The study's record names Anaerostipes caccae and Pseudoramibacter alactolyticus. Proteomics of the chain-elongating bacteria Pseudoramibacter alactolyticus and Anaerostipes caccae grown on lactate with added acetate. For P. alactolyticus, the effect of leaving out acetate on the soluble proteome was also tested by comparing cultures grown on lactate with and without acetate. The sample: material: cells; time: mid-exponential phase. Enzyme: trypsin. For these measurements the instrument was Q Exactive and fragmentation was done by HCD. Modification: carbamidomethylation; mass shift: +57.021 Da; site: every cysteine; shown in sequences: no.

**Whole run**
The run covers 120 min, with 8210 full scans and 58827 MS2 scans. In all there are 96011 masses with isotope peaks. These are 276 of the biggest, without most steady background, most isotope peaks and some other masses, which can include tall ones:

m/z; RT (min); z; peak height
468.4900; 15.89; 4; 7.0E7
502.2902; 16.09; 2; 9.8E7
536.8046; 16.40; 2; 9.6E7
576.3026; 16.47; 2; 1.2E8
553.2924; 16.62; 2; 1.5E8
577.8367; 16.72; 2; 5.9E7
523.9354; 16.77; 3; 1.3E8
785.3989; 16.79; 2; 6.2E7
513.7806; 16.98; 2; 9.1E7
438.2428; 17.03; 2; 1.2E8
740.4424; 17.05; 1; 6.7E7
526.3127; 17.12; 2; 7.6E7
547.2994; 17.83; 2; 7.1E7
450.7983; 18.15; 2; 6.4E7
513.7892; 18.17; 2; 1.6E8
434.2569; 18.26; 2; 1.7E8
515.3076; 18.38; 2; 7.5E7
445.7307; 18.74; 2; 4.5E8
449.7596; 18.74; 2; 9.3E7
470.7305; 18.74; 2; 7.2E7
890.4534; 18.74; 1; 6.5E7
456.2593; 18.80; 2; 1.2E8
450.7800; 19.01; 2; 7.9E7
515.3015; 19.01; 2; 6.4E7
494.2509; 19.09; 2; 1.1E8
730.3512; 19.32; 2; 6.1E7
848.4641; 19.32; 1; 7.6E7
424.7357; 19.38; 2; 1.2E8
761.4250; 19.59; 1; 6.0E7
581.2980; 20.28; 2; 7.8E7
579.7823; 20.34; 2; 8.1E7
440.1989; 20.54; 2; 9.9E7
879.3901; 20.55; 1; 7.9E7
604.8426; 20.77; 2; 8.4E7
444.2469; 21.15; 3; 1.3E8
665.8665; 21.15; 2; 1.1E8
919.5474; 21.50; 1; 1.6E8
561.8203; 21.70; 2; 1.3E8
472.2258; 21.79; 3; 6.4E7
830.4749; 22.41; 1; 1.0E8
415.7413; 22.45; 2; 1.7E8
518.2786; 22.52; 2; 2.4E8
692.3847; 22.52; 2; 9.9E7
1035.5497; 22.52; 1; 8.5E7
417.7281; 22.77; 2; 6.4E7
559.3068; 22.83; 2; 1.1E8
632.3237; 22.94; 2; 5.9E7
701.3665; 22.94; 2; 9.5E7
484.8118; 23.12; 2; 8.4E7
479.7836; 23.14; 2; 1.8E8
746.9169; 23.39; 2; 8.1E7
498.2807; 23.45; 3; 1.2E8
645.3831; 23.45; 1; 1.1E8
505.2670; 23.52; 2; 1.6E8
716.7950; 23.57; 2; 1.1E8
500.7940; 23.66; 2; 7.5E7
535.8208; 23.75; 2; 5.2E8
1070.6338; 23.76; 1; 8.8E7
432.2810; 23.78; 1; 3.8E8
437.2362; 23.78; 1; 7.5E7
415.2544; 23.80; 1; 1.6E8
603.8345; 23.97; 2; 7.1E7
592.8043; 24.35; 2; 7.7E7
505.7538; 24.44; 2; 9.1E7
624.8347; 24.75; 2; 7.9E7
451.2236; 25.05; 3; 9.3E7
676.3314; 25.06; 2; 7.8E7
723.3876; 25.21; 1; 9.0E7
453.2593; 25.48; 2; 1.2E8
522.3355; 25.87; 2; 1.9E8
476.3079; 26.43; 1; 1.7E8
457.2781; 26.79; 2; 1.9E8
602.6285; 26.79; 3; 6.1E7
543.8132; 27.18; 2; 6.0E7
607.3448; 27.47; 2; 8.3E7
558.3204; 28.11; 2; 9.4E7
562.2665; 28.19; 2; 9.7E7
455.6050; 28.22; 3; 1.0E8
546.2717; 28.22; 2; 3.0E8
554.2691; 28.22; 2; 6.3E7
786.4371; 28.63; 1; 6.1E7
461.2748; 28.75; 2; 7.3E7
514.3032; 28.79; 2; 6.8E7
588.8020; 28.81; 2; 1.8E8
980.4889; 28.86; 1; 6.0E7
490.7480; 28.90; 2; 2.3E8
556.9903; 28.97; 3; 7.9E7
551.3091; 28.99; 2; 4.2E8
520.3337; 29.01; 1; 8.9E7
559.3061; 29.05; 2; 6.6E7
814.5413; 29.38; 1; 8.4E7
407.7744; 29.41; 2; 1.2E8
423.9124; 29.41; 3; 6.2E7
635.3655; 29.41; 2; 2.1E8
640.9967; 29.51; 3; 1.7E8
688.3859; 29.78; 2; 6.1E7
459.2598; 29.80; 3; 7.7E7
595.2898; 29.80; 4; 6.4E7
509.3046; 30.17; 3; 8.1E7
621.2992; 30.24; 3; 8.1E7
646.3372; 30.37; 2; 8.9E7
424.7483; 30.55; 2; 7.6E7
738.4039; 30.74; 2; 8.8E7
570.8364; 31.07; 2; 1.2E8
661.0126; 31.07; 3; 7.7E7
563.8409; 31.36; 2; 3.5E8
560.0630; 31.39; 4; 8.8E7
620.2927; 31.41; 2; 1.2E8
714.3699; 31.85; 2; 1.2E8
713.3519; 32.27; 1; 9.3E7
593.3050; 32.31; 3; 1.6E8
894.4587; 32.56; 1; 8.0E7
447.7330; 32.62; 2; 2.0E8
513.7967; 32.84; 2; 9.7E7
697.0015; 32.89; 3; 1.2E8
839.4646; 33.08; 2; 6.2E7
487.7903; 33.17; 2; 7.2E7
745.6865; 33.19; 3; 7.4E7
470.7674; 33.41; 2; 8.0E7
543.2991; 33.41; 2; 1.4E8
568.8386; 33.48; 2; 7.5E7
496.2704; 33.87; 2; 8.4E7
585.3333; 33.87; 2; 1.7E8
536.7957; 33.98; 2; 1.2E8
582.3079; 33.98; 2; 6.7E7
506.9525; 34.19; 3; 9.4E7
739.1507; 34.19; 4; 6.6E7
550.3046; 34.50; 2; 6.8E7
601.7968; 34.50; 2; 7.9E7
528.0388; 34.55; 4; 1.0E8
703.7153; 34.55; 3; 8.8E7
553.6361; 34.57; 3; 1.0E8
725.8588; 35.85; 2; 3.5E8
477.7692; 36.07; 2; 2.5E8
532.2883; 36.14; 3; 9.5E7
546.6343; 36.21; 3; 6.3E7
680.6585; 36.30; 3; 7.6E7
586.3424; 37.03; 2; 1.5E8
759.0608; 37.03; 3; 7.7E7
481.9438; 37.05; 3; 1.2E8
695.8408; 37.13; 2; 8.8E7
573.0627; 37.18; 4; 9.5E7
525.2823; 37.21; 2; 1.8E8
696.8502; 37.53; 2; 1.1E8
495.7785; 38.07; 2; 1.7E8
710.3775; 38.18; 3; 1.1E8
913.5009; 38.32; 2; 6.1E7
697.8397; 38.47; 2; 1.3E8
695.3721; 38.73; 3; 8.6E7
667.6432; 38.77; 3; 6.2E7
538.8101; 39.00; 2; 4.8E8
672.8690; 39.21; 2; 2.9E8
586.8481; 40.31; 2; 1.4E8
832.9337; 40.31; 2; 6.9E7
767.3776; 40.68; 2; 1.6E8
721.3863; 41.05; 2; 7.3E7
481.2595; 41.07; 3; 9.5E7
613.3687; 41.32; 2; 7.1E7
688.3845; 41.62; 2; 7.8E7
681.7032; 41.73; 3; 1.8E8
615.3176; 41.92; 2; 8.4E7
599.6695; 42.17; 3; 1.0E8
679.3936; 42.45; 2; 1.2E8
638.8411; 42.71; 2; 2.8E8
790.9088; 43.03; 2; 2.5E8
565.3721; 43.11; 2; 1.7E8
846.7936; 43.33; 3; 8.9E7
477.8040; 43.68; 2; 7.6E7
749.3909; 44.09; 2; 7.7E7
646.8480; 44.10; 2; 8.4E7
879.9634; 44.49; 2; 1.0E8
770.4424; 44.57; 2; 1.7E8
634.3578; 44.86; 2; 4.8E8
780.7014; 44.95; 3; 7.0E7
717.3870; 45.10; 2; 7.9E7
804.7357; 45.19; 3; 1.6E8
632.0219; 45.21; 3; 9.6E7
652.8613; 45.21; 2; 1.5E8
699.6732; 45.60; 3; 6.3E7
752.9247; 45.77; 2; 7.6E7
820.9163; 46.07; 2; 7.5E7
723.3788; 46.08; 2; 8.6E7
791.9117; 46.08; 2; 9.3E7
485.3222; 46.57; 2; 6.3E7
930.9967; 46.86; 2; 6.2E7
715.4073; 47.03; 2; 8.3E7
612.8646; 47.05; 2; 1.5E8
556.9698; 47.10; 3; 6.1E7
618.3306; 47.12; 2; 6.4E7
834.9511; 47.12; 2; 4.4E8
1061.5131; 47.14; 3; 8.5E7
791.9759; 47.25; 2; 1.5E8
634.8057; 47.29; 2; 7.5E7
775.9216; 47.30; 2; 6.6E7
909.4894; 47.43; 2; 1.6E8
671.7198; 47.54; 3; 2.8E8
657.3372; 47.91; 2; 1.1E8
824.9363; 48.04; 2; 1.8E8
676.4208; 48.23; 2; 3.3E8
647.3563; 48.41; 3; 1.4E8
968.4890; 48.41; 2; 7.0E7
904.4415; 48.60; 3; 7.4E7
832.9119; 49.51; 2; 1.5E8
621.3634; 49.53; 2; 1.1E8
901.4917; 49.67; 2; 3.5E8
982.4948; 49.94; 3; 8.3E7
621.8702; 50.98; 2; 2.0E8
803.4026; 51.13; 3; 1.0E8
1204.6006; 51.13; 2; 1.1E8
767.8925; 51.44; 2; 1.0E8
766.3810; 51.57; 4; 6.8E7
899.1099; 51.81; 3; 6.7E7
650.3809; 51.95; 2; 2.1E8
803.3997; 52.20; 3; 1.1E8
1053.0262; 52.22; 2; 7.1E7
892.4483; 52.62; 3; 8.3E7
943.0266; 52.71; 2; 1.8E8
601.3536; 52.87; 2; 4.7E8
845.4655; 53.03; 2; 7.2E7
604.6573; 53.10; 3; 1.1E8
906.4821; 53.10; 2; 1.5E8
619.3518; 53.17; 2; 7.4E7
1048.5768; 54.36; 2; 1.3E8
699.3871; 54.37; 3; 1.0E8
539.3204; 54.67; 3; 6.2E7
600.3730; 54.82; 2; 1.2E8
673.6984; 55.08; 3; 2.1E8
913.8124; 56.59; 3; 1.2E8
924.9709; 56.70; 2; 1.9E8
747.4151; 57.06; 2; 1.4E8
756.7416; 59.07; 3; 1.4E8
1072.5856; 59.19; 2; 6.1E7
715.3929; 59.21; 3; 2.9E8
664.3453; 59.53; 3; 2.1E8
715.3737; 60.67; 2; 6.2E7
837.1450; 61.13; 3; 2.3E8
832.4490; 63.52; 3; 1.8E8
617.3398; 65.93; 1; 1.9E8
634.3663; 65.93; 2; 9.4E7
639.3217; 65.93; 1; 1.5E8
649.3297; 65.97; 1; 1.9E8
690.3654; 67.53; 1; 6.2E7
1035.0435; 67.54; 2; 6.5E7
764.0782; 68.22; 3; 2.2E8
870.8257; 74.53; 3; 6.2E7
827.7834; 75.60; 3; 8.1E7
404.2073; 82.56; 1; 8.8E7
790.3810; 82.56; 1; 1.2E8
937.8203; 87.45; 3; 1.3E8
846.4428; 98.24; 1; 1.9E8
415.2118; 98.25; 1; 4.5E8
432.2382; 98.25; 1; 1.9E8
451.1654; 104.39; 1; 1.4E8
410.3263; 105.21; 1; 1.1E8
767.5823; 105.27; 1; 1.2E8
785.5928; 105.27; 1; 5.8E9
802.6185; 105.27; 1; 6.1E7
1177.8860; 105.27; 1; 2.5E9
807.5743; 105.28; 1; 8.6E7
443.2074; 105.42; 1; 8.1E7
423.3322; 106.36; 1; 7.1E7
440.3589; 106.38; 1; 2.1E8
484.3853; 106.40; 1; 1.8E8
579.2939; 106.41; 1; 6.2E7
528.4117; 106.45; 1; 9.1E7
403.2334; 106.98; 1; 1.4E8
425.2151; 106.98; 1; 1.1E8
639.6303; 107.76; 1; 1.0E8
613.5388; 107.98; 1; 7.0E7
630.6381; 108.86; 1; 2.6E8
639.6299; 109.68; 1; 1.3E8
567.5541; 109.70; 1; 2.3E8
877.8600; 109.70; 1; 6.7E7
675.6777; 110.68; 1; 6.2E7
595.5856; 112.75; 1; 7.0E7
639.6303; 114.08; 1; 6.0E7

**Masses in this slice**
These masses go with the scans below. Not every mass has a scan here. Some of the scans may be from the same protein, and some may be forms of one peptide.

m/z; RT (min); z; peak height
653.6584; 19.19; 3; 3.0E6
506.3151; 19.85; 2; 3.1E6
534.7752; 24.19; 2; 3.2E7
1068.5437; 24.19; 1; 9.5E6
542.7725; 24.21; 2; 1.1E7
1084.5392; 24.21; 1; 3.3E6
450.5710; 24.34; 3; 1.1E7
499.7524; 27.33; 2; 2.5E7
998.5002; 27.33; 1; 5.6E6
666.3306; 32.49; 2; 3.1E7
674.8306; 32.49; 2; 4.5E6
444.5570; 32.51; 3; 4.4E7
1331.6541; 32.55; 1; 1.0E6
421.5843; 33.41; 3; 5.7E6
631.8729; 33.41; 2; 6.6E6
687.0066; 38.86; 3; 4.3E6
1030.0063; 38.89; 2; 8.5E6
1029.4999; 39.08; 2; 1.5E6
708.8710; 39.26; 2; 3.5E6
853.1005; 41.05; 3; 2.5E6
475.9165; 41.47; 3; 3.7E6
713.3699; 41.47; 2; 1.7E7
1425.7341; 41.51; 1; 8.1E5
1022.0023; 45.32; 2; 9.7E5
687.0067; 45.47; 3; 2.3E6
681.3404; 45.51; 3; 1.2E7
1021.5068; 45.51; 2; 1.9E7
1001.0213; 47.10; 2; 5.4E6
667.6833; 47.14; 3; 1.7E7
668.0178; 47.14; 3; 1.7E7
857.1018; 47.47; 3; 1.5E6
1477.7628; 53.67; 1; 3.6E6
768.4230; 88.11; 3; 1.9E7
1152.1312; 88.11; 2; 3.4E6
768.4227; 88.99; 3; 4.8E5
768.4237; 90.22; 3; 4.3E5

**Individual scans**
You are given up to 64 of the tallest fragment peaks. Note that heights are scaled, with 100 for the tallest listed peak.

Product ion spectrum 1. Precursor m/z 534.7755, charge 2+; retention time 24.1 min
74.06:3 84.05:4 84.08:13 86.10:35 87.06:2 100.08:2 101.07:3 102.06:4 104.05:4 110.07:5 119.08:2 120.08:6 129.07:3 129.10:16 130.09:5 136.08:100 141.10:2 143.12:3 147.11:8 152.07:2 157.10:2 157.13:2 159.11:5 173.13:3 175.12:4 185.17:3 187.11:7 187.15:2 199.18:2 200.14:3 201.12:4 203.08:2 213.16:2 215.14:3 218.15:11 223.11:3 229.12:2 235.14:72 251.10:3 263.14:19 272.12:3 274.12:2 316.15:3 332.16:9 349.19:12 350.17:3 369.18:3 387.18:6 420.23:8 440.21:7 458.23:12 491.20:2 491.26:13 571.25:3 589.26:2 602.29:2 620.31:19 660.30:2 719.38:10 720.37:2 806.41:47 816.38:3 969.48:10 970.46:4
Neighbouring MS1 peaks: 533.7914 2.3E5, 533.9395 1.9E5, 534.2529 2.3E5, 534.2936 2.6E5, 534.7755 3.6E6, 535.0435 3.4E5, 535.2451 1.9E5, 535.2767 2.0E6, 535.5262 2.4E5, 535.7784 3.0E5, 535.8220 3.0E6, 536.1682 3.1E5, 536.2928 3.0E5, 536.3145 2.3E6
Annotation:
y1 +K	147.11
y2 +A	218.15
y3 +M	349.19
y4 +A	420.23
y5 +A	491.26
y6 +E	620.31
y7 +V	719.38
y8 +S	806.41
y9 +Y	969.48
b2 +VY	263.14
b3 +S	350.17
y1-H2O	129.10
y1-NH3	130.09
y2-H2O	200.14
y2-NH3	201.12
y6-H2O	602.29
b3-H2O	332.16
a2	235.14
internal-SV-CO	159.11
internal-SV	187.11
internal-AM	203.08
internal-YS-CO	223.11
internal-VE	229.12
internal-YS	251.10
internal-EAA	272.12
internal-AAM	274.12
internal-SVE	316.15
internal-SVEA	387.18
immonium E-H2O	84.05
immonium K-NH3	84.08
immonium E	102.06
immonium M	104.05
immonium Y	136.08
ID: VYSVEAAMAK [99%]
From: Acyl-CoA dehydrogenase, C-terminal domain protein (ANACAC_00253, B0M9N1, Anaerostipes caccae)

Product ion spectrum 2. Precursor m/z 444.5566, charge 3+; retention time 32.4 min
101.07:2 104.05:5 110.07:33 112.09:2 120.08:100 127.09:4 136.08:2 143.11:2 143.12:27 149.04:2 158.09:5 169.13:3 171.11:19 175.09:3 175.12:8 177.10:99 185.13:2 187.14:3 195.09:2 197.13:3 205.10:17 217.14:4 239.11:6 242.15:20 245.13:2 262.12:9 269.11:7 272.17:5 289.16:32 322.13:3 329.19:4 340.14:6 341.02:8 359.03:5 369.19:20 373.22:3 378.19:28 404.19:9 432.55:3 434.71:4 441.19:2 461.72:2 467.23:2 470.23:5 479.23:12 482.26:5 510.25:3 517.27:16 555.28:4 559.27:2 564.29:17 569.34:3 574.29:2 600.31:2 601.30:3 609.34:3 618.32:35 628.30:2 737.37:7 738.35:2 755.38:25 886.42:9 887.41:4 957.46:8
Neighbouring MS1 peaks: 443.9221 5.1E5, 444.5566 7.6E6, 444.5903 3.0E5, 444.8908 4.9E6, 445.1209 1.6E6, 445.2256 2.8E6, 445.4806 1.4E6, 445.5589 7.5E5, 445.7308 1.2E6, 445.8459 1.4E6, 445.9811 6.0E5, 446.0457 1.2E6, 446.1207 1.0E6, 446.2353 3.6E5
Annotation:
y1 +R	175.12
y3 +GG	289.16
y4 +D	404.19
y5 +L	517.27
y6 +T	618.32
y7 +H	755.38
y7 2+	378.19
y8 +M	886.42
y9 +A	957.46
y9 2+	479.23
y11 2+ +GI	564.29
b2 +GF	205.10
b3 +G	262.12
y1-NH3	158.09
y6-H2O	600.31
y7-H2O	737.37
y7-NH3	738.35
y7-H2O 2+	369.19
y8-H2O 2+	434.71
y9-H2O 2+	470.23
y11-H2O 2+	555.28
b6-H2O	559.27
a2	177.10
internal-GI-CO	143.12
internal-GI	171.11
internal-IA	185.13
internal-HT	239.11
internal-GIA	242.15
internal-MH	269.11
internal-AMH	340.14
internal-AMHT	441.19
internal-HTLD	467.23
immonium M	104.05
immonium H	110.07
immonium R-NH3	112.09
immonium F	120.08
ID: GFGIAMHTLDGGR [99%]
From: Acyl-CoA dehydrogenase, C-terminal domain protein (ANACAC_00253, B0M9N1, Anaerostipes caccae)

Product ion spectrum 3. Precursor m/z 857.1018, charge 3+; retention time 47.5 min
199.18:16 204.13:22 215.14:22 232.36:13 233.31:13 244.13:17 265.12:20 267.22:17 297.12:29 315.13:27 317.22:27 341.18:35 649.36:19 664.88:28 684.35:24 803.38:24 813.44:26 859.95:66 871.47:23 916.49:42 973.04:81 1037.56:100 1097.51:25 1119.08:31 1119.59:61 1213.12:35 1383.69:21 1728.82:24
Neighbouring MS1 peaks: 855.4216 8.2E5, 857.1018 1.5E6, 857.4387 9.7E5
Annotation:
y2 +GK	204.13
y3 +L	317.22
y14 2+	859.95
y15 2+ +I	916.49
y16 2+ +L	973.04
y17 2+ +E	1037.56
y18 2+ +Y	1119.08
y20 2+ +ST	1213.12
b4-H2O	315.13
internal-TY	265.12
y18 2+ isotope	1119.59
ID: GSSTYELIFEDCRIPKENLLGK [90%]
From: Acyl-CoA dehydrogenase, C-terminal domain protein (ANACAC_00253, B0M9N1, Anaerostipes caccae)

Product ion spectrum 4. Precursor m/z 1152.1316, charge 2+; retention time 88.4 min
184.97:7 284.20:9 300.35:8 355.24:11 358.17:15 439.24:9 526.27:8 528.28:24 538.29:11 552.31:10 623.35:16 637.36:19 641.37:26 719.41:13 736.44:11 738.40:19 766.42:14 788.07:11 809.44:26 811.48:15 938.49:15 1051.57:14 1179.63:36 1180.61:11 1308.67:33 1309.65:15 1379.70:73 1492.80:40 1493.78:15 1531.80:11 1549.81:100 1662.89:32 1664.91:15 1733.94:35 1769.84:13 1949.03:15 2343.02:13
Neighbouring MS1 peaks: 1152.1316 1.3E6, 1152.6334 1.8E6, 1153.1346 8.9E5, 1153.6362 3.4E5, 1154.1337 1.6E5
Annotation:
y4	538.29
y5 +V	637.36
y6 +T	738.40
y7 +A	809.44
y8 +E	938.49
y9 +L	1051.57
y11 +GA	1179.63
y12 +E	1308.67
y13 +A	1379.70
y14 +L	1492.80
y15 +G	1549.81
y16 +L	1662.89
y17 +A	1733.94
y19 +SQ	1949.03
b3 +IGI	284.20
b4 +A	355.24
b7 +SQA	641.37
b9 +LG	811.48
y15-H2O	1531.80
b6-H2O	552.31
b7-H2O	623.35
b8-H2O	736.44
internal-ASQA	358.17
ID: IGIASQALGLAEGALEATVEYVK [99%]
From: Acyl-CoA dehydrogenase, C-terminal domain protein (ANACAC_00253, B0M9N1, Anaerostipes caccae)

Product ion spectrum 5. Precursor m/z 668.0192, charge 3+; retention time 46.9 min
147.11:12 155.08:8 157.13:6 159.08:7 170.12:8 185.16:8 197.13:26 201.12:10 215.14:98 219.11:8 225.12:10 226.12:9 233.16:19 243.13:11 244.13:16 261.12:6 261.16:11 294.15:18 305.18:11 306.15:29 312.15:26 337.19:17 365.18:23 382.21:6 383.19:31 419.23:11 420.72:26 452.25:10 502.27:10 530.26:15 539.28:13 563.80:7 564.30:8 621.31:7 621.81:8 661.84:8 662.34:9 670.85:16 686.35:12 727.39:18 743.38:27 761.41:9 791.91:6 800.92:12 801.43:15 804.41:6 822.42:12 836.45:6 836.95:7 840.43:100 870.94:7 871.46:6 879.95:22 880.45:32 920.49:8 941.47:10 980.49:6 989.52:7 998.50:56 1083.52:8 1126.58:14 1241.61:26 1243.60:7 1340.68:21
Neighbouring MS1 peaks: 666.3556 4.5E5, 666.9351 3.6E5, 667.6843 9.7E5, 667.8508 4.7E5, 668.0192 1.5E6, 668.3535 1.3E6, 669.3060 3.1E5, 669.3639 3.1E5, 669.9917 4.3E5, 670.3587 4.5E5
Annotation:
y1 +K	147.11
y3 +GT	305.18
y4 +F	452.25
y5 +S	539.28
y6 +F	686.35
y7 +G	743.38
y8 +P	840.43
y8 2+	420.72
y9 +T	941.47
y10 +G	998.50
y11 +K	1126.58
y11 2+	563.80
y12 +D	1241.61
y12 2+	621.31
y13 +V	1340.68
y13 2+	670.85
y14 2+ +I	727.39
y15 2+ +F	800.92
y16 2+ +A	836.45
y17 2+ +S	879.95
b2 +EI	243.13
b9 2+	502.27
y8-H2O	822.42
y10-H2O	980.49
y13-H2O 2+	661.84
y13-NH3 2+	662.34
y15-H2O 2+	791.91
y17-H2O 2+	870.94
b2-H2O	225.12
b3-H2O	312.15
b4-H2O	383.19
b5-H2O	530.26
a2	215.14
internal-PG	155.08
internal-SA	159.08
internal-IS	201.12
internal-AF	219.11
internal-FI-CO	233.16
internal-DK	244.13
internal-FI	261.16
internal-SAF	306.15
internal-ISAF	419.23
y11 2+ isotope	564.30
y12 2+ isotope	621.81
y15 2+ isotope	801.43
y16 2+ isotope	836.95
y17 2+ isotope	880.45
ID: EISAFIVDKGTPGFSFGTK with an M+1 precursor [99%]
From: Acyl-CoA dehydrogenase, C-terminal domain protein (ANACAC_00253, B0M9N1, Anaerostipes caccae)

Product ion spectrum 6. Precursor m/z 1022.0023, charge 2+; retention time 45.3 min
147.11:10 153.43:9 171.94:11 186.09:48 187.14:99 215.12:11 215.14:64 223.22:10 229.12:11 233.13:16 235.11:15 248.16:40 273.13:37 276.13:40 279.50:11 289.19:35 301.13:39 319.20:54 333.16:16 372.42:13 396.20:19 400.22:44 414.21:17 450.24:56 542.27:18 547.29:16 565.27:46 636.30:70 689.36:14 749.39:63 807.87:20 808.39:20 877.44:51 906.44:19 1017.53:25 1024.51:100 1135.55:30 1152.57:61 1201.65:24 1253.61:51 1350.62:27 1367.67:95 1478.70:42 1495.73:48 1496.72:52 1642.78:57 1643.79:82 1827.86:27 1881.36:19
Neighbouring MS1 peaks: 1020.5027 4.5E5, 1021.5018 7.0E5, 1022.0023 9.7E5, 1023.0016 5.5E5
Annotation:
y1 +K	147.11
y2 +T	248.16
y3 +A	319.20
y4 +M	450.24
y5 +D	565.27
y6 +A	636.30
y7 +L	749.39
y8 +Q	877.44
y9 +F	1024.51
y10 +Q	1152.57
y11 +T	1253.61
y12 +N	1367.67
y13 +Q	1495.73
y14 +F	1642.78
y16 +GQ	1827.86
b2 +TI	215.14
b4 +GQ	400.22
b5 +F	547.29
y10-NH3	1135.55
y12-NH3	1350.62
y13-NH3	1478.70
a2	187.14
internal-GQ	186.09
internal-QF	276.13
internal-GQF	333.16
y14 isotope	1643.79
ID: TIGQFQNTQFQLADMATK with an M+1 precursor [90%]
From: Acyl-CoA dehydrogenase, C-terminal domain protein (ANACAC_00253, B0M9N1, Anaerostipes caccae)

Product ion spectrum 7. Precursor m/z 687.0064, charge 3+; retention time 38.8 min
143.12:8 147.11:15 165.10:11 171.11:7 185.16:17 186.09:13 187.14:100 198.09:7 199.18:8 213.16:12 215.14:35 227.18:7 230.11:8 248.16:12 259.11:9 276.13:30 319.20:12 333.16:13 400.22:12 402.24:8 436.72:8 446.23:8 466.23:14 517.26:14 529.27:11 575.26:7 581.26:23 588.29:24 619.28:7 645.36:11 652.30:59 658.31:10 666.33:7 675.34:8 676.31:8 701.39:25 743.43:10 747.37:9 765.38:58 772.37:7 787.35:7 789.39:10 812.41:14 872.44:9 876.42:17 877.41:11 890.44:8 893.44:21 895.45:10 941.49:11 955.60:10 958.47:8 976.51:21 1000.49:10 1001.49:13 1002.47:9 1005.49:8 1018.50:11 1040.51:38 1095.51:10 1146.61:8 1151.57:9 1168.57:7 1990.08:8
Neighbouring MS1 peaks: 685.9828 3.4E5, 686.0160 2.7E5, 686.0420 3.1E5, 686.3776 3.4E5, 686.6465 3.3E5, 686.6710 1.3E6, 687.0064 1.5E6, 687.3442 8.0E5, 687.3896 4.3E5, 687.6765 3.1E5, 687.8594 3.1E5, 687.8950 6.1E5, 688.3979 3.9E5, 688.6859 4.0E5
Annotation:
y1 +K	147.11
y2 +T	248.16
y3 +A	319.20
y4 +M[+15.9949]	466.23
y5 +D	581.26
y6 +A	652.30
y7 +L	765.38
y8 +Q	893.44
y9 +F	1040.51
y10 +Q	1168.57
b2 +TI	215.14
b4 +GQ	400.22
b7 +FQN	789.39
b8 +T	890.44
b9 +Q	1018.50
y4-CH4SO	402.24
y5-CH4SO	517.26
y7-CH4SO	701.39
y7-H2O	747.37
y8-NH3	876.42
y9-CH4SO	976.51
b5-H2O	529.27
b7-NH3	772.37
b9-H2O	1000.49
a2	187.14
internal-IG-CO	143.12
internal-IG	171.11
internal-GQ	186.09
internal-TQ	230.11
internal-QF	276.13
internal-GQF	333.16
b9-H2O isotope	1001.49
ID: TIGQFQNTQFQLADM[+15.9949]ATK with an M+1 precursor [99%]
From: Acyl-CoA dehydrogenase, C-terminal domain protein (ANACAC_00253, B0M9N1, Anaerostipes caccae)

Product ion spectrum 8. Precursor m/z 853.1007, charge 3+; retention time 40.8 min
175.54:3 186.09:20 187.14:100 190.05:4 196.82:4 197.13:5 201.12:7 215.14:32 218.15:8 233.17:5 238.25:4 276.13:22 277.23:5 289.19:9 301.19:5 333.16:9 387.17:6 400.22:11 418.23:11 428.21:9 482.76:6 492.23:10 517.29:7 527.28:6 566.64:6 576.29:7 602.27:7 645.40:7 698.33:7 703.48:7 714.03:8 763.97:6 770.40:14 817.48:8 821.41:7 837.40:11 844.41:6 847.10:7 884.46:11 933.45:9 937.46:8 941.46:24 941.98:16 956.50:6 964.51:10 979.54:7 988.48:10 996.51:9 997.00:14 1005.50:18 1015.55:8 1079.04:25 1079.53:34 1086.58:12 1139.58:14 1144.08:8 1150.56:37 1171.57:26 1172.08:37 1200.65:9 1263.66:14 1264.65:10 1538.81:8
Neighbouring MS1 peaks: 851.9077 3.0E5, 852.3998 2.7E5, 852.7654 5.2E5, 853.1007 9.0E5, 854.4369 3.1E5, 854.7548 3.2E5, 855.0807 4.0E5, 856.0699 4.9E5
Annotation:
y2 +AK	218.15
y3 +A	289.19
y4 +E	418.23
y5 +V	517.29
y6 +K	645.40
y8 +AT	817.48
y9 +M[+15.9949]	964.51
y9 2+	482.76
y10 +D	1079.53
y11 +A	1150.56
y12 +L	1263.66
y14 +FQ	1538.81
y16 2+ +TQ	884.46
y17 2+ +N	941.46
y18 2+ +Q	1005.50
y19 2+ +F	1079.04
y21 2+ +GQ	1171.57
b2 +TI	215.14
b4 +GQ	400.22
y2-NH3	201.12
y10-CH4SO	1015.55
y11-CH4SO	1086.58
y18-H2O 2+	996.51
y18-NH3 2+	997.00
y21-CH4SO 2+	1139.58
b2-H2O	197.13
a2	187.14
precursor-NH3 3+	847.10
internal-GQ	186.09
internal-QF	276.13
internal-GQF	333.16
internal-QLAD	428.21
ID: TIGQFQNTQFQLADM[+15.9949]ATKVEAAK with an M+1 precursor [99%]
From: Acyl-CoA dehydrogenase, C-terminal domain protein (ANACAC_00253, B0M9N1, Anaerostipes caccae)

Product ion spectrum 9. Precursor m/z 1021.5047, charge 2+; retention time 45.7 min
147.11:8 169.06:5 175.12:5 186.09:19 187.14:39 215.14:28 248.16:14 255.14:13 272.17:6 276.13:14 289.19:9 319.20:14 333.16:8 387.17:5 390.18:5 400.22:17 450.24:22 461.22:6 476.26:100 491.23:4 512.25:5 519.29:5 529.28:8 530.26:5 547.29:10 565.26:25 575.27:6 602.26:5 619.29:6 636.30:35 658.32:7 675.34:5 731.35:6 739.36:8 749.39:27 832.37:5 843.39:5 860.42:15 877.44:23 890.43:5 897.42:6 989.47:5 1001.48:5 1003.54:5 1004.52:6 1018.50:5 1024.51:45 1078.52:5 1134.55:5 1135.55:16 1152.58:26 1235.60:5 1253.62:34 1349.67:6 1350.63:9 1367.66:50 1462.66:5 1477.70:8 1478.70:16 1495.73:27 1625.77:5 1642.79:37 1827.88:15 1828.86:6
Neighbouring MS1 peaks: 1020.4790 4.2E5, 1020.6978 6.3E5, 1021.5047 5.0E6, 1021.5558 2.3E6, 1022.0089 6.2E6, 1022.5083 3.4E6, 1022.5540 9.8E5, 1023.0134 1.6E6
Annotation:
y1 +K	147.11
y2 +T	248.16
y3 +A	319.20
y4 +M	450.24
y5 +D	565.26
y6 +A	636.30
y7 +L	749.39
y8 +Q	877.44
y9 +F	1024.51
y10 +Q	1152.58
y11 +T	1253.62
y12 +N	1367.66
y13 +Q	1495.73
y14 +F	1642.79
y16 +GQ	1827.88
b2 +TI	215.14
b4 +GQ	400.22
b5 +F	547.29
b6 +Q	675.34
b8 +NT	890.43
b9 +Q	1018.50
y6-NH3	619.29
y8-NH3	860.42
y10-H2O	1134.55
y10-NH3	1135.55
y11-H2O	1235.60
y12-H2O	1349.67
y12-NH3	1350.63
y13-H2O	1477.70
y13-NH3	1478.70
y13-H2O 2+	739.36
y14-NH3	1625.77
b5-H2O	529.28
b5-NH3	530.26
b6-NH3	658.32
b9-NH3	1001.48
a2	187.14
a5	519.29
internal-GQ	186.09
internal-QF	276.13
internal-GQF	333.16
internal-FQN	390.18
internal-GQFQ	461.22
ID: TIGQFQNTQFQLADMATK [99%]
From: Acyl-CoA dehydrogenase, C-terminal domain protein (ANACAC_00253, B0M9N1, Anaerostipes caccae)

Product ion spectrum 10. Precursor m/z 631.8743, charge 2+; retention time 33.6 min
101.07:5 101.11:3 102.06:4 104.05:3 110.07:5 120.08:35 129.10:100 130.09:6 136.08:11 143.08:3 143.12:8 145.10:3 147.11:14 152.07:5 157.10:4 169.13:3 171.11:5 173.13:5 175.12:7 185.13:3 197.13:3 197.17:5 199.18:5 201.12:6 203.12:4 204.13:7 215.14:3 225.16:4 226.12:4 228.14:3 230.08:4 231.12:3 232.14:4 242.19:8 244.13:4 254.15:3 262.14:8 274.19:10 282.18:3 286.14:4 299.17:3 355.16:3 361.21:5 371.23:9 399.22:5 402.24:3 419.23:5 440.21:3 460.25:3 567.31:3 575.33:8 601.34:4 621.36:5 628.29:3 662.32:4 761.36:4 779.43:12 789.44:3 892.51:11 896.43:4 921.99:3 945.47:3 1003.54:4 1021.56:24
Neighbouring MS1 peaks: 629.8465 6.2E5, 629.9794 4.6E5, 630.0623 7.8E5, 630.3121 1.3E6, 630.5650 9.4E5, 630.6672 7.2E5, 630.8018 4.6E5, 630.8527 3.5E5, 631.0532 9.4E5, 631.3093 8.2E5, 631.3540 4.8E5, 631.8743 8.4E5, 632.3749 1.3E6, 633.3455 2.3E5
Annotation:
y1 +K	147.11
y2 +D	262.14
y3 +V	361.21
y5 +FI	621.36
y7 +SA	779.43
y8 +I	892.51
y9 +E	1021.56
y10 2+ +K	575.33
b2 +LK	242.19
b3 +E	371.23
y1-H2O	129.10
y1-NH3	130.09
y2-H2O	244.13
y9-H2O	1003.54
b2-NH3	225.16
internal-ISAF	419.23
immonium K	101.11
immonium E	102.06
immonium F	120.08
ID: LKEISAFIVDK [99%]
From: Acyl-CoA dehydrogenase, C-terminal domain protein (ANACAC_00253, B0M9N1, Anaerostipes caccae)

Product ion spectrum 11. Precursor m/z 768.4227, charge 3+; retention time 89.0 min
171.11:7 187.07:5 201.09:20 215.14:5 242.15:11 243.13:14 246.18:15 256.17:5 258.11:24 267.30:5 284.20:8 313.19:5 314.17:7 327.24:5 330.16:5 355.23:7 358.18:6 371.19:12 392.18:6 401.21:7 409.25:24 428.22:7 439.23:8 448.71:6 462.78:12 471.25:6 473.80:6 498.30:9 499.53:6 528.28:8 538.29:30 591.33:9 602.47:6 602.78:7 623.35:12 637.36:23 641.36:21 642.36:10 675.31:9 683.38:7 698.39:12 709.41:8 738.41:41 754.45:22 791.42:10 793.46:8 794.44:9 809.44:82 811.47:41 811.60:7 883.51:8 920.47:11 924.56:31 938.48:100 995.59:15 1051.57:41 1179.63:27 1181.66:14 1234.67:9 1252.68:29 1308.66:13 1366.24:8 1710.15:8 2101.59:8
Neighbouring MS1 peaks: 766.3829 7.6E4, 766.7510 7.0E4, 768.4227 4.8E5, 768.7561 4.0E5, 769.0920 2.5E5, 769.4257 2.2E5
The same neutral mass as scan 4, at another charge. Shared peaks include scan 4's y4, y5, y6, y7, y8, y9, y11 and y12.
Annotation:
y2 +VK	246.18
y3 +Y	409.25
y4 +E	538.29
y5 +V	637.36
y6 +T	738.41
y7 +A	809.44
y8 +E	938.48
y9 +L	1051.57
y11 +GA	1179.63
y12 +E	1308.66
b2 +IG	171.11
b3 +I	284.20
b4 +A	355.23
b7 +SQA	641.36
b8 +L	754.45
b9 +G	811.47
b10 +L	924.56
b11 +A	995.59
b13 +EG	1181.66
b14 +A	1252.68
y7-H2O	791.42
y8-H2O	920.47
b7-H2O	623.35
b9-H2O	793.46
b9-NH3	794.44
b14-H2O	1234.67
a4	327.24
internal-EG	187.07
internal-AE	201.09
internal-LE-CO	215.14
internal-GIA	242.15
internal-LE	243.13
internal-AEG	258.11
internal-QAL	313.19
internal-LAE	314.17
internal-GLAE	371.19
ID: IGIASQALGLAEGALEATVEYVK [99%]
From: Acyl-CoA dehydrogenase, C-terminal domain protein (ANACAC_00253, B0M9N1, Anaerostipes caccae)

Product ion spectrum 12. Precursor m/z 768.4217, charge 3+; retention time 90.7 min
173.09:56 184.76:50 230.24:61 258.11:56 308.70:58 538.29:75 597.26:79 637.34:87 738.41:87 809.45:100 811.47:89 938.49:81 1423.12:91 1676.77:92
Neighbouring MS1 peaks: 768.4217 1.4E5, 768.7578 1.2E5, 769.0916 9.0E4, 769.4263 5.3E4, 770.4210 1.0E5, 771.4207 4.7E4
The same precursor as scan 11, but 2 min later. The peaks in common include scan 11's b9, y4, y5, y6, y7 and y8.
Annotation:
y4	538.29
y5 +V	637.34
y6 +T	738.41
y7 +A	809.45
y8 +E	938.49
b9	811.47
ID: IGIASQALGLAEGALEATVEYVK [90%]
From: Acyl-CoA dehydrogenase, C-terminal domain protein (ANACAC_00253, B0M9N1, Anaerostipes caccae)

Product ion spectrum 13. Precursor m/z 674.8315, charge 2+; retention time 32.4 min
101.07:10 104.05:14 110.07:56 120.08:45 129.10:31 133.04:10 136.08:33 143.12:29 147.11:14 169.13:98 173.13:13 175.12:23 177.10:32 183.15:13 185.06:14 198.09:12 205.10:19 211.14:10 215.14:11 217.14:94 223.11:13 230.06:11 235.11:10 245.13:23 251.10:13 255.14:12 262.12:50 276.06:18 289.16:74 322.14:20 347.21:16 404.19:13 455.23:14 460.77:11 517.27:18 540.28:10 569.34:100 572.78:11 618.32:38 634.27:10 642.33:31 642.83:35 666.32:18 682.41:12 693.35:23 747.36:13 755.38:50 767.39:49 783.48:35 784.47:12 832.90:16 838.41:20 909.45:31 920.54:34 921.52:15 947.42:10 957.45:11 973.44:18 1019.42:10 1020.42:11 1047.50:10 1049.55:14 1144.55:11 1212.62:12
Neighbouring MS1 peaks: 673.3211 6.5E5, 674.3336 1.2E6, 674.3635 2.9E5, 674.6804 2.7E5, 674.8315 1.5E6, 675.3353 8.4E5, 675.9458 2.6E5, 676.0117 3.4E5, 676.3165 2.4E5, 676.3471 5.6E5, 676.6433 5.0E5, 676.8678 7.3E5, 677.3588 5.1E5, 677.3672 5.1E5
Annotation:
y1 +R	175.12
y3 +GG	289.16
y4 +D	404.19
y5 +L	517.27
y6 +T	618.32
y7 +H	755.38
y9 +AM[+15.9949]	973.44
b2 +GF	205.10
b3 +G	262.12
y8-CH4SO	838.41
y9-CH4SO	909.45
b8-CH4SO	767.39
a2	177.10
immonium M	104.05
immonium H	110.07
immonium F	120.08
ID: GFGIAM[+15.9949]HTLDGGR with an M+1 precursor [99%]
From: Acyl-CoA dehydrogenase, C-terminal domain protein (ANACAC_00253, B0M9N1, Anaerostipes caccae)

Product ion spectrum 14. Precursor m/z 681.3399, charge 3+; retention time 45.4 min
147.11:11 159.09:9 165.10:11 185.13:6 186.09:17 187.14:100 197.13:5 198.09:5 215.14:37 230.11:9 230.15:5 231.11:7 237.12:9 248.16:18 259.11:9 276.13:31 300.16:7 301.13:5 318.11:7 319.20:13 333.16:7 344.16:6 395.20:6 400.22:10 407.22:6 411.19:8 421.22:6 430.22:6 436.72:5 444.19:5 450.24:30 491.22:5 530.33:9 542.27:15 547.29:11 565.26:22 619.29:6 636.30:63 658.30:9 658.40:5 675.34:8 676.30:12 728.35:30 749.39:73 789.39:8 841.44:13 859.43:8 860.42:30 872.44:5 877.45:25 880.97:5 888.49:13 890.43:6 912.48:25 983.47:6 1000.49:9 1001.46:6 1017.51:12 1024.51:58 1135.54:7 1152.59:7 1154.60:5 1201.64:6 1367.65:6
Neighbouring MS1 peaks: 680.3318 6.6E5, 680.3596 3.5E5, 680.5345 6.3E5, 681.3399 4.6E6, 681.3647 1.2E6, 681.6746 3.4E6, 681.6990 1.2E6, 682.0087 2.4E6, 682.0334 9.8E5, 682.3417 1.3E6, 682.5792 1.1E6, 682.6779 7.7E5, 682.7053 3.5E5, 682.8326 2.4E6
The same neutral mass as scan 9, in a different charge state and at about the same time. Shared peaks include that scan's y4, y5, y6, y7, y8, y9, y10 and y12.
Annotation:
y1 +K	147.11
y2 +T	248.16
y3 +A	319.20
y4 +M	450.24
y5 +D	565.26
y6 +A	636.30
y7 +L	749.39
y8 +Q	877.45
y9 +F	1024.51
y10 +Q	1152.59
y12 +NT	1367.65
b2 +TI	215.14
b4 +GQ	400.22
b5 +F	547.29
b6 +Q	675.34
b7 +N	789.39
b8 +T	890.43
y2-H2O	230.15
y8-H2O	859.43
y8-NH3	860.42
y8-H2O 2+	430.22
y10-NH3	1135.54
b2-H2O	197.13
b9-H2O	1000.49
b9-NH3	1001.46
a2	187.14
internal-LA	185.13
internal-GQ	186.09
internal-TQ	230.11
internal-QF	276.13
internal-LAD	300.16
internal-ADM	318.11
internal-GQF	333.16
internal-QNT	344.16
internal-FQNT	491.22
ID: TIGQFQNTQFQLADMATK [99%]
From: Acyl-CoA dehydrogenase, C-terminal domain protein (ANACAC_00253, B0M9N1, Anaerostipes caccae)

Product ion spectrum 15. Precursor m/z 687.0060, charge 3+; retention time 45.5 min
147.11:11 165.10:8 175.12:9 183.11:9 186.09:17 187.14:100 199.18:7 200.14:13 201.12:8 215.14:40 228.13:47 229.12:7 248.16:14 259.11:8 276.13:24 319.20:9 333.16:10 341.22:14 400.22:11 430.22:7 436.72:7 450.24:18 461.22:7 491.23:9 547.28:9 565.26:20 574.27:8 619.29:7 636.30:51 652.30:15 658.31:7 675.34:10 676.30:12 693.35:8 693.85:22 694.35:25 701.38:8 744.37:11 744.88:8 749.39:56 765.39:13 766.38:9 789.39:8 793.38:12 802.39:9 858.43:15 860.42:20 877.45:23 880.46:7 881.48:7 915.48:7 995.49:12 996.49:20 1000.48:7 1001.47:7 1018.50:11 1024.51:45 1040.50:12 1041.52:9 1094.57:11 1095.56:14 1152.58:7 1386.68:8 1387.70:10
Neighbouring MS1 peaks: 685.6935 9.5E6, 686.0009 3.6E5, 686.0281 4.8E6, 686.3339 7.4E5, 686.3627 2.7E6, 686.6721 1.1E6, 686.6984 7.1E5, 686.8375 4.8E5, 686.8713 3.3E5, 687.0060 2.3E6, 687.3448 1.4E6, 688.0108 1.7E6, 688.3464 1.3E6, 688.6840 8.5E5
Annotation:
y1 +K	147.11
y2 +T	248.16
y3 +A	319.20
y6 +ADM[+15.9949]	652.30
y7 +L	765.39
y9 +FQ	1040.50
b2 +TI	215.14
b4 +GQ	400.22
b5 +F	547.28
b6 +Q	675.34
b7 +N	789.39
b9 +TQ	1018.50
y7-CH4SO	701.38
b9-H2O	1000.48
b9-NH3	1001.47
a2	187.14
internal-GQF	333.16
internal-GQFQ	461.22
internal-FQNT	491.23
ID: TIGQFQNTQFQLADM[+15.9949]ATK with an M+1 precursor [99%]
From: Acyl-CoA dehydrogenase, C-terminal domain protein (ANACAC_00253, B0M9N1, Anaerostipes caccae)

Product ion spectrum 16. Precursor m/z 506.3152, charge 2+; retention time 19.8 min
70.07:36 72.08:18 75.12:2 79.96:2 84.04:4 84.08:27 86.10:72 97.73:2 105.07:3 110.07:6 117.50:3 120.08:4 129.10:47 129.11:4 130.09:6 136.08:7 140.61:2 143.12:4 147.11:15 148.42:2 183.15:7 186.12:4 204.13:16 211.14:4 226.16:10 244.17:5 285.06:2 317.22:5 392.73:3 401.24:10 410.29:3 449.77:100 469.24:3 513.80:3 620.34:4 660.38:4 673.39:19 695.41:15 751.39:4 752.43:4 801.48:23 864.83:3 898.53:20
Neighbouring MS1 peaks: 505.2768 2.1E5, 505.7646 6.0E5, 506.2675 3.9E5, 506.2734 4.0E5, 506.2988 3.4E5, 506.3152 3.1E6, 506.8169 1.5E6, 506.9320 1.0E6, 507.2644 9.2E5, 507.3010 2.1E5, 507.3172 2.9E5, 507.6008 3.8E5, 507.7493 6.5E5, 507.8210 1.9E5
Annotation:
y1 +K	147.11
y2 +G	204.13
y3 +L	317.22
y6 +ENL	673.39
y7 +K	801.48
y7 2+	401.24
y8 +P	898.53
y8 2+	449.77
b2 +IP	211.14
b6	695.41
y1-H2O	129.10
y1-NH3	130.09
y2-H2O	186.12
y7-NH3 2+	392.73
a2	183.15
internal-PK	226.16
internal-PKEN	469.24
immonium P	70.07
immonium E-H2O	84.04
immonium K-NH3	84.08
immonium L/I	86.10
ID: IPKENLLGK [99%]
From: Acyl-CoA dehydrogenase, C-terminal domain protein (ANACAC_00253, B0M9N1, Anaerostipes caccae)

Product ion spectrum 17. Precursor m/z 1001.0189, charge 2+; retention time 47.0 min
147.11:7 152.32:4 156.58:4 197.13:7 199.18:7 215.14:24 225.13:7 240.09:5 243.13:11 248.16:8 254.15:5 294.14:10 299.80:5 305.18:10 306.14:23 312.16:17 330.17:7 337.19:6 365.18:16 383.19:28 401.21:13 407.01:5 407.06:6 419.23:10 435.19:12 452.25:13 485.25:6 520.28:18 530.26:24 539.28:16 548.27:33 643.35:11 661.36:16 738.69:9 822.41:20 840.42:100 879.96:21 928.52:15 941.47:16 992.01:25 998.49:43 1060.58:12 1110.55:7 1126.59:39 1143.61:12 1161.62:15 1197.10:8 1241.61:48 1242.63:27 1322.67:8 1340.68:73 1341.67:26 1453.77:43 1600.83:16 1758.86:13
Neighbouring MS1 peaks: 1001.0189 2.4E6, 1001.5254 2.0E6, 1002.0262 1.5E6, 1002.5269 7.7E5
Annotation:
y1 +K	147.11
y2 +T	248.16
y3 +G	305.18
y4 +F	452.25
y5 +S	539.28
y8 +PGF	840.42
y9 +T	941.47
y10 +G	998.49
y11 +K	1126.59
y12 +D	1241.61
y13 +V	1340.68
y14 +I	1453.77
y15 +F	1600.83
y17 2+ +SA	879.96
b2 +EI	243.13
b3 +S	330.17
b4 +A	401.21
b5 +F	548.27
b6 +I	661.36
b10	1060.58
b11 +T	1161.62
y8-H2O	822.41
y13-H2O	1322.67
b2-H2O	225.13
b3-H2O	312.16
b4-H2O	383.19
b5-H2O	530.26
b6-H2O	643.35
b11-H2O	1143.61
a2	215.14
a5	520.28
precursor-H2O 2+	992.01
internal-SAF	306.14
internal-ISAF	419.23
ID: EISAFIVDKGTPGFSFGTK [99%]
From: Acyl-CoA dehydrogenase, C-terminal domain protein (ANACAC_00253, B0M9N1, Anaerostipes caccae)

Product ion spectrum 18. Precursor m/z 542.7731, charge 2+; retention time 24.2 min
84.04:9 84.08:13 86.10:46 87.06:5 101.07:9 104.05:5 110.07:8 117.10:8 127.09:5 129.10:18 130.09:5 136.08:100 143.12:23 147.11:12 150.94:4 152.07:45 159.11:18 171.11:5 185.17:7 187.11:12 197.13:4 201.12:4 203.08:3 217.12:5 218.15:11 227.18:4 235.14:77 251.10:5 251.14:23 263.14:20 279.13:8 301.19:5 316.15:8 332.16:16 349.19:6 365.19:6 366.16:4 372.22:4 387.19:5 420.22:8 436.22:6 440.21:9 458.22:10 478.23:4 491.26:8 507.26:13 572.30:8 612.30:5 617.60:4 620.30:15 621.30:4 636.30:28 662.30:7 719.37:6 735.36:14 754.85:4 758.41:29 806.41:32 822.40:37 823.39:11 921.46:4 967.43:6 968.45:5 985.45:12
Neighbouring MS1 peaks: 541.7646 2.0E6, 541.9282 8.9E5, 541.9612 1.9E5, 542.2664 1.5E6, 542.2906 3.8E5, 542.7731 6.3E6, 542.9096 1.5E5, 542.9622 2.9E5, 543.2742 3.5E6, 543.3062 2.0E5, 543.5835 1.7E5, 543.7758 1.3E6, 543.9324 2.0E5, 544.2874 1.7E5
Against scan 1, the neutral mass is about 16.00 Da heavier. The peaks in common include scan 1's b2, y1 and y2. Moved by the same mass: that scan's y3 to 365.19, y4 to 436.22, y5 to 507.26, y6 to 636.30, y7 to 735.36.
Annotation:
y1 +K	147.11
y2 +A	218.15
y3 +M[+15.9949]	365.19
y4 +A	436.22
y5 +A	507.26
y6 +E	636.30
y7 +V	735.36
y8 +S	822.40
y9 +Y	985.45
b2 +VY	263.14
y1-H2O	129.10
y1-NH3	130.09
y2-NH3	201.12
y3-CH4SO	301.19
y4-CH4SO	372.22
y6-CH4SO	572.30
y8-CH4SO	758.41
y9-CH4SO	921.46
y9-NH3	968.45
b3-H2O	332.16
a2	235.14
internal-SV-CO	159.11
internal-SV	187.11
internal-YS	251.10
internal-SVE	316.15
internal-SVEA	387.19
immonium E-H2O	84.04
immonium K-NH3	84.08
immonium M	104.05
immonium Y	136.08
ID: VYSVEAAM[+15.9949]AK [99%]
From: Acyl-CoA dehydrogenase, C-terminal domain protein (ANACAC_00253, B0M9N1, Anaerostipes caccae)

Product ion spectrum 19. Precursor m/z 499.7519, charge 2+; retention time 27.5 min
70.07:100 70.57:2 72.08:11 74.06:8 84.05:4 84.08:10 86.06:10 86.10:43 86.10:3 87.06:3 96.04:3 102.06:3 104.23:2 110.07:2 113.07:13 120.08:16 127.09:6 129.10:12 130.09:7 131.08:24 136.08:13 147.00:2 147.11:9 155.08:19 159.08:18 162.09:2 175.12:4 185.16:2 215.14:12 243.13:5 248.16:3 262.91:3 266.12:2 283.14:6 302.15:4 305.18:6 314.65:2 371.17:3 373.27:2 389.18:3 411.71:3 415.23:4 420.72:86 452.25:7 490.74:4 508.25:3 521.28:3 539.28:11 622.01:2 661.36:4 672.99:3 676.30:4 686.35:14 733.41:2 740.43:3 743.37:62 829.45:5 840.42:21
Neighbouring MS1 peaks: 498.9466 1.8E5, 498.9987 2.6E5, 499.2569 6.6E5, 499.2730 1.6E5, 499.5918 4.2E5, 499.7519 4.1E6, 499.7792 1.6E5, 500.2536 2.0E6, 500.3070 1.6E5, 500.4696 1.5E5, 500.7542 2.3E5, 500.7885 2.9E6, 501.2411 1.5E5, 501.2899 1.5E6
Compared with scan 17, the neutral mass is about 1002.53 Da lighter. The peaks in common include scan 17's y1, y2, y3, y4, y5 and y8.
Annotation:
y1 +K	147.11
y2 +T	248.16
y3 +G	305.18
y4 +F	452.25
y5 +S	539.28
y6 +F	686.35
y7 +G	743.37
y8 +P	840.42
y8 2+	420.72
b2 +GT	159.08
y1-H2O	129.10
y1-NH3	130.09
y5-H2O	521.28
y8-H2O 2+	411.71
b7-H2O	676.30
a2	131.08
precursor-H2O 2+	490.74
internal-PG-CO	127.09
internal-PG	155.08
internal-PGF	302.15
internal-PGFS	389.18
immonium P	70.07
immonium T	74.06
immonium K-NH3	84.08
immonium F	120.08
ID: GTPGFSFGTK [99%]
From: Acyl-CoA dehydrogenase, C-terminal domain protein (ANACAC_00253, B0M9N1, Anaerostipes caccae)

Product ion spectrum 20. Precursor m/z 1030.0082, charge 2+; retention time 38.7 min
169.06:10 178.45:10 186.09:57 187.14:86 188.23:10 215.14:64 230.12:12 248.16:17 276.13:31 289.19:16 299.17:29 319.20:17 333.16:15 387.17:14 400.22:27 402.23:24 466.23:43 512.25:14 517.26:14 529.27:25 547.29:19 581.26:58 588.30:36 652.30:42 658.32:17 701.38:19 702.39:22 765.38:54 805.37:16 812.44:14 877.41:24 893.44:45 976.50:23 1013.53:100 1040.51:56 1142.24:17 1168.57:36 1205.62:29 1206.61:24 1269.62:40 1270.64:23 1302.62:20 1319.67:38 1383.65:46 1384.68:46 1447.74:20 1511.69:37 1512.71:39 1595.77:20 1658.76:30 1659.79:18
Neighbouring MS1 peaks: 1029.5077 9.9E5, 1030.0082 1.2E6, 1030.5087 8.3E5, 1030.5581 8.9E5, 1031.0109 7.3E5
Annotation:
y2 +TK	248.16
y3 +A	319.20
y4 +M[+15.9949]	466.23
y5 +D	581.26
y6 +A	652.30
y7 +L	765.38
y8 +Q	893.44
y9 +F	1040.51
y10 +Q	1168.57
y11 +T	1269.62
y12 +N	1383.65
b2 +TI	215.14
b4 +GQ	400.22
b5 +F	547.29
y4-CH4SO	402.23
y5-CH4SO	517.26
y6-CH4SO	588.30
y7-CH4SO	701.38
y9-CH4SO	976.50
y9-NH3 2+	512.25
y11-CH4SO	1205.62
b5-H2O	529.27
b6-NH3	658.32
a2	187.14
internal-GQ	186.09
internal-TQ	230.12
internal-QF	276.13
internal-IGQ	299.17
internal-GQF	333.16
y7-CH4SO isotope	702.39
ID: TIGQFQNTQFQLADM[+15.9949]ATK with an M+1 precursor [90%]; else TIGQFQ[+0.9840]NTQFQLADM[+15.9949]ATK [5%]
The 1 Da shift has two readings: isotope or deamidation.
From: Acyl-CoA dehydrogenase, C-terminal domain protein (ANACAC_00253, B0M9N1, Anaerostipes caccae)

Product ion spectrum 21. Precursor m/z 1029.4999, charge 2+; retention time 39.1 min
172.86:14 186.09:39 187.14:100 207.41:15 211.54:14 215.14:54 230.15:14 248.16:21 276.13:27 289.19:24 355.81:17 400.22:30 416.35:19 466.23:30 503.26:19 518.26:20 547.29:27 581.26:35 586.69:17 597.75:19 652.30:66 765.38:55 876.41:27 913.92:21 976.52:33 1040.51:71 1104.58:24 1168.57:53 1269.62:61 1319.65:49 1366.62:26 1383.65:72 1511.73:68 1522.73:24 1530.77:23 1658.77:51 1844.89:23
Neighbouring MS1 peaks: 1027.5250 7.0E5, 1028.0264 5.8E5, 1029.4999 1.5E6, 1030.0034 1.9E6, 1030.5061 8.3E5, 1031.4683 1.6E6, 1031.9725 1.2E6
Compared with scan 14, the neutral mass is about 15.99 Da heavier. Recurring here: scan 14's b2, b4, b5 and y2. Shifted by that mass: scan 14's y4 to 466.23, y5 to 581.26, y6 to 652.30, y7 to 765.38, y9 to 1040.51.
Annotation:
y2 +TK	248.16
y4 +M[+15.9949]A	466.23
y5 +D	581.26
y6 +A	652.30
y7 +L	765.38
y9 +FQ	1040.51
y10 +Q	1168.57
y11 +T	1269.62
y12 +N	1383.65
y13 +Q	1511.73
y14 +F	1658.77
b2 +TI	215.14
b4 +GQ	400.22
b5 +F	547.29
y2-H2O	230.15
y8-NH3	876.41
y9-CH4SO	976.52
y10-CH4SO	1104.58
y12-NH3	1366.62
y16-NH3 2+	913.92
a2	187.14
internal-GQ	186.09
internal-QF	276.13
ID: TIGQFQNTQFQLADM[+15.9949]ATK [99%]
From: Acyl-CoA dehydrogenase, C-terminal domain protein (ANACAC_00253, B0M9N1, Anaerostipes caccae)

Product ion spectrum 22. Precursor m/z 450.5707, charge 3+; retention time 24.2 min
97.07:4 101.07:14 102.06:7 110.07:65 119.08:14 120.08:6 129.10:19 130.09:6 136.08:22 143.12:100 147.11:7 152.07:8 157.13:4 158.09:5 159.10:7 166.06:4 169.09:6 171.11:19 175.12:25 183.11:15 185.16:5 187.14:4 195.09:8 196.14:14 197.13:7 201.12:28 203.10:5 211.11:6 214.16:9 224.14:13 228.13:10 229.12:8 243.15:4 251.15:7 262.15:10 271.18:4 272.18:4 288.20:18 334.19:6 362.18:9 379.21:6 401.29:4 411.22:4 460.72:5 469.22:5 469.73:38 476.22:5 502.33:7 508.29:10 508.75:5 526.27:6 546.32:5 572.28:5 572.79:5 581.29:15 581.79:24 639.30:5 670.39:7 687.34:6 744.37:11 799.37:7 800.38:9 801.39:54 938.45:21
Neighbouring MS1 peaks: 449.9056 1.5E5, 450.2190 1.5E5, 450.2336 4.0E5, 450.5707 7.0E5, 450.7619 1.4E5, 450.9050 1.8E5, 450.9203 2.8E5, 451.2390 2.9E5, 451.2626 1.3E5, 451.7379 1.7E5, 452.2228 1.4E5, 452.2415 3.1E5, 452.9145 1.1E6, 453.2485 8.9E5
Annotation: none made
ID: no confident match

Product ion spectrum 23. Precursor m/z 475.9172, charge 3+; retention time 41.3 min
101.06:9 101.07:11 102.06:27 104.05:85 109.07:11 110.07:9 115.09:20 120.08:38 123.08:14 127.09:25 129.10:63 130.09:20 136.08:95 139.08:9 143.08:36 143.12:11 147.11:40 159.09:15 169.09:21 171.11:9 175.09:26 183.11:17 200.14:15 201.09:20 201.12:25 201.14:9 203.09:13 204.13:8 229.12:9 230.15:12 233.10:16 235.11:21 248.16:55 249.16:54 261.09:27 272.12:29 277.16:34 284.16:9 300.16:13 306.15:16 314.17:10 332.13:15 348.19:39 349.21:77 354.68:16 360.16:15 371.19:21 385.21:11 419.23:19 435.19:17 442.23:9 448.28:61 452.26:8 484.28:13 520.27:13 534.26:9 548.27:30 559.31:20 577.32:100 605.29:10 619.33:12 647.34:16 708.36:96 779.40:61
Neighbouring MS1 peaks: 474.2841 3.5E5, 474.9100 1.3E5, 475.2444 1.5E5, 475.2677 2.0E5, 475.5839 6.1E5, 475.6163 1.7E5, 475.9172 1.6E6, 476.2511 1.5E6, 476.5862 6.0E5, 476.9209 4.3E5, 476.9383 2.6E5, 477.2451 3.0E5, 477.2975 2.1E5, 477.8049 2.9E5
Annotation:
y1 +K	147.11
y2 +T	248.16
y3 +T	349.21
y4 +V	448.28
y5 +E	577.32
y6 +M	708.36
y6 2+	354.68
y7 +A	779.40
b2 +LY	277.16
b3 +A	348.19
b4 +A	419.23
b5 +E	548.27
b6 +V	647.34
y1-H2O	129.10
y1-NH3	130.09
y2-H2O	230.15
y5-H2O	559.31
a2	249.16
a5	520.27
internal-AA-CO	115.09
internal-AA	143.08
internal-VA-CO	143.12
internal-VA	171.11
internal-AM-CO	175.09
internal-VT-H2O	183.11
internal-AE	201.09
internal-VT	201.12
internal-AM	203.09
internal-EV	229.12
internal-ME-CO	233.10
internal-YA	235.11
internal-ME	261.09
internal-AAE	272.12
internal-AEV	300.16
internal-YAA	306.15
internal-AME	332.13
internal-MEV	360.16
internal-AAEV	371.19
internal-YAAE	435.19
immonium E	102.06
immonium M	104.05
immonium Y	136.08
ID: LYAAEVAMEVTTK [99%]
From: Acyl-CoA dehydrogenase, C-terminal domain protein (ANACAC_00253, B0M9N1, Anaerostipes caccae)

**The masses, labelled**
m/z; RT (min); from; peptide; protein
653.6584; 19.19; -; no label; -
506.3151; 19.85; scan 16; IPKENLLGK; Acyl-CoA dehydrogenase, C-terminal domain protein (B0M9N1)
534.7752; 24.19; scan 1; VYSVEAAMAK; Acyl-CoA dehydrogenase, C-terminal domain protein (B0M9N1)
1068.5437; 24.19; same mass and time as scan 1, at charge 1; VYSVEAAMAK; Acyl-CoA dehydrogenase, C-terminal domain protein (B0M9N1)
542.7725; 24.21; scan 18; VYSVEAAM[+15.9949]AK; Acyl-CoA dehydrogenase, C-terminal domain protein (B0M9N1)
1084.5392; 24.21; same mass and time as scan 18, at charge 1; VYSVEAAM[+15.9949]AK; Acyl-CoA dehydrogenase, C-terminal domain protein (B0M9N1)
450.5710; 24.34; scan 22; no label; -
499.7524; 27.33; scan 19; GTPGFSFGTK; Acyl-CoA dehydrogenase, C-terminal domain protein (B0M9N1)
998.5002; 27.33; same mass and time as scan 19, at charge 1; GTPGFSFGTK; Acyl-CoA dehydrogenase, C-terminal domain protein (B0M9N1)
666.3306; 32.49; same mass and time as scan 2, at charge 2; GFGIAMHTLDGGR; Acyl-CoA dehydrogenase, C-terminal domain protein (B0M9N1)
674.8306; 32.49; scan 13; GFGIAM[+15.9949]HTLDGGR with an M+1 precursor; Acyl-CoA dehydrogenase, C-terminal domain protein (B0M9N1)
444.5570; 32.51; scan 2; GFGIAMHTLDGGR; Acyl-CoA dehydrogenase, C-terminal domain protein (B0M9N1)
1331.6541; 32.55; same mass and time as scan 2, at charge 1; GFGIAMHTLDGGR; Acyl-CoA dehydrogenase, C-terminal domain protein (B0M9N1)
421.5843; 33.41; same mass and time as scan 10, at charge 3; LKEISAFIVDK; Acyl-CoA dehydrogenase, C-terminal domain protein (B0M9N1)
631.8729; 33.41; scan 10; LKEISAFIVDK; Acyl-CoA dehydrogenase, C-terminal domain protein (B0M9N1)
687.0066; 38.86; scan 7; TIGQFQNTQFQLADM[+15.9949]ATK with an M+1 precursor; Acyl-CoA dehydrogenase, C-terminal domain protein (B0M9N1)
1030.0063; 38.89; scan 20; TIGQFQNTQFQLADM[+15.9949]ATK with an M+1 precursor; Acyl-CoA dehydrogenase, C-terminal domain protein (B0M9N1)
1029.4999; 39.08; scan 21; TIGQFQNTQFQLADM[+15.9949]ATK; Acyl-CoA dehydrogenase, C-terminal domain protein (B0M9N1)
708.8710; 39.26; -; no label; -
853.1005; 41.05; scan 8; TIGQFQNTQFQLADM[+15.9949]ATKVEAAK with an M+1 precursor; Acyl-CoA dehydrogenase, C-terminal domain protein (B0M9N1)
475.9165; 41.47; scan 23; LYAAEVAMEVTTK; Acyl-CoA dehydrogenase, C-terminal domain protein (B0M9N1)
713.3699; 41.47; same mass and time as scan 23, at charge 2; LYAAEVAMEVTTK; Acyl-CoA dehydrogenase, C-terminal domain protein (B0M9N1)
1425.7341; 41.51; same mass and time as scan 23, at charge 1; LYAAEVAMEVTTK; Acyl-CoA dehydrogenase, C-terminal domain protein (B0M9N1)
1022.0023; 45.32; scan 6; TIGQFQNTQFQLADMATK with an M+1 precursor; Acyl-CoA dehydrogenase, C-terminal domain protein (B0M9N1)
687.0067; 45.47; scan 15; TIGQFQNTQFQLADM[+15.9949]ATK with an M+1 precursor; Acyl-CoA dehydrogenase, C-terminal domain protein (B0M9N1)
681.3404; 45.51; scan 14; TIGQFQNTQFQLADMATK; Acyl-CoA dehydrogenase, C-terminal domain protein (B0M9N1)
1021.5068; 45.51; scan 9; TIGQFQNTQFQLADMATK; Acyl-CoA dehydrogenase, C-terminal domain protein (B0M9N1)
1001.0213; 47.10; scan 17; EISAFIVDKGTPGFSFGTK; Acyl-CoA dehydrogenase, C-terminal domain protein (B0M9N1)
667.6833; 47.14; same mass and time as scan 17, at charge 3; EISAFIVDKGTPGFSFGTK; Acyl-CoA dehydrogenase, C-terminal domain protein (B0M9N1)
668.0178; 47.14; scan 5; EISAFIVDKGTPGFSFGTK with an M+1 precursor; Acyl-CoA dehydrogenase, C-terminal domain protein (B0M9N1)
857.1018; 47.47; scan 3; GSSTYELIFEDCRIPKENLLGK; Acyl-CoA dehydrogenase, C-terminal domain protein (B0M9N1)
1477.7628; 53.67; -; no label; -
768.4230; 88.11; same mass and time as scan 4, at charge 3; IGIASQALGLAEGALEATVEYVK; Acyl-CoA dehydrogenase, C-terminal domain protein (B0M9N1)
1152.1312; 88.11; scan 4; IGIASQALGLAEGALEATVEYVK; Acyl-CoA dehydrogenase, C-terminal domain protein (B0M9N1)
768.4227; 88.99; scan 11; IGIASQALGLAEGALEATVEYVK; Acyl-CoA dehydrogenase, C-terminal domain protein (B0M9N1)
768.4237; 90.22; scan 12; IGIASQALGLAEGALEATVEYVK; Acyl-CoA dehydrogenase, C-terminal domain protein (B0M9N1)

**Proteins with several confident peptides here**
- Scans 1, 2, 3, 4, 5, 6, 7, 8, 9, 10, 11, 12, 13, 14, 15, 16, 17, 18, 19, 20, 21 and 23: 11 peptides of Acyl-CoA dehydrogenase, C-terminal domain protein (ANACAC_00253, B0M9N1, Anaerostipes caccae). These scans cover residues 182-202, 210-231, 235-270, 278-300 and 315-337 of its 383 residues.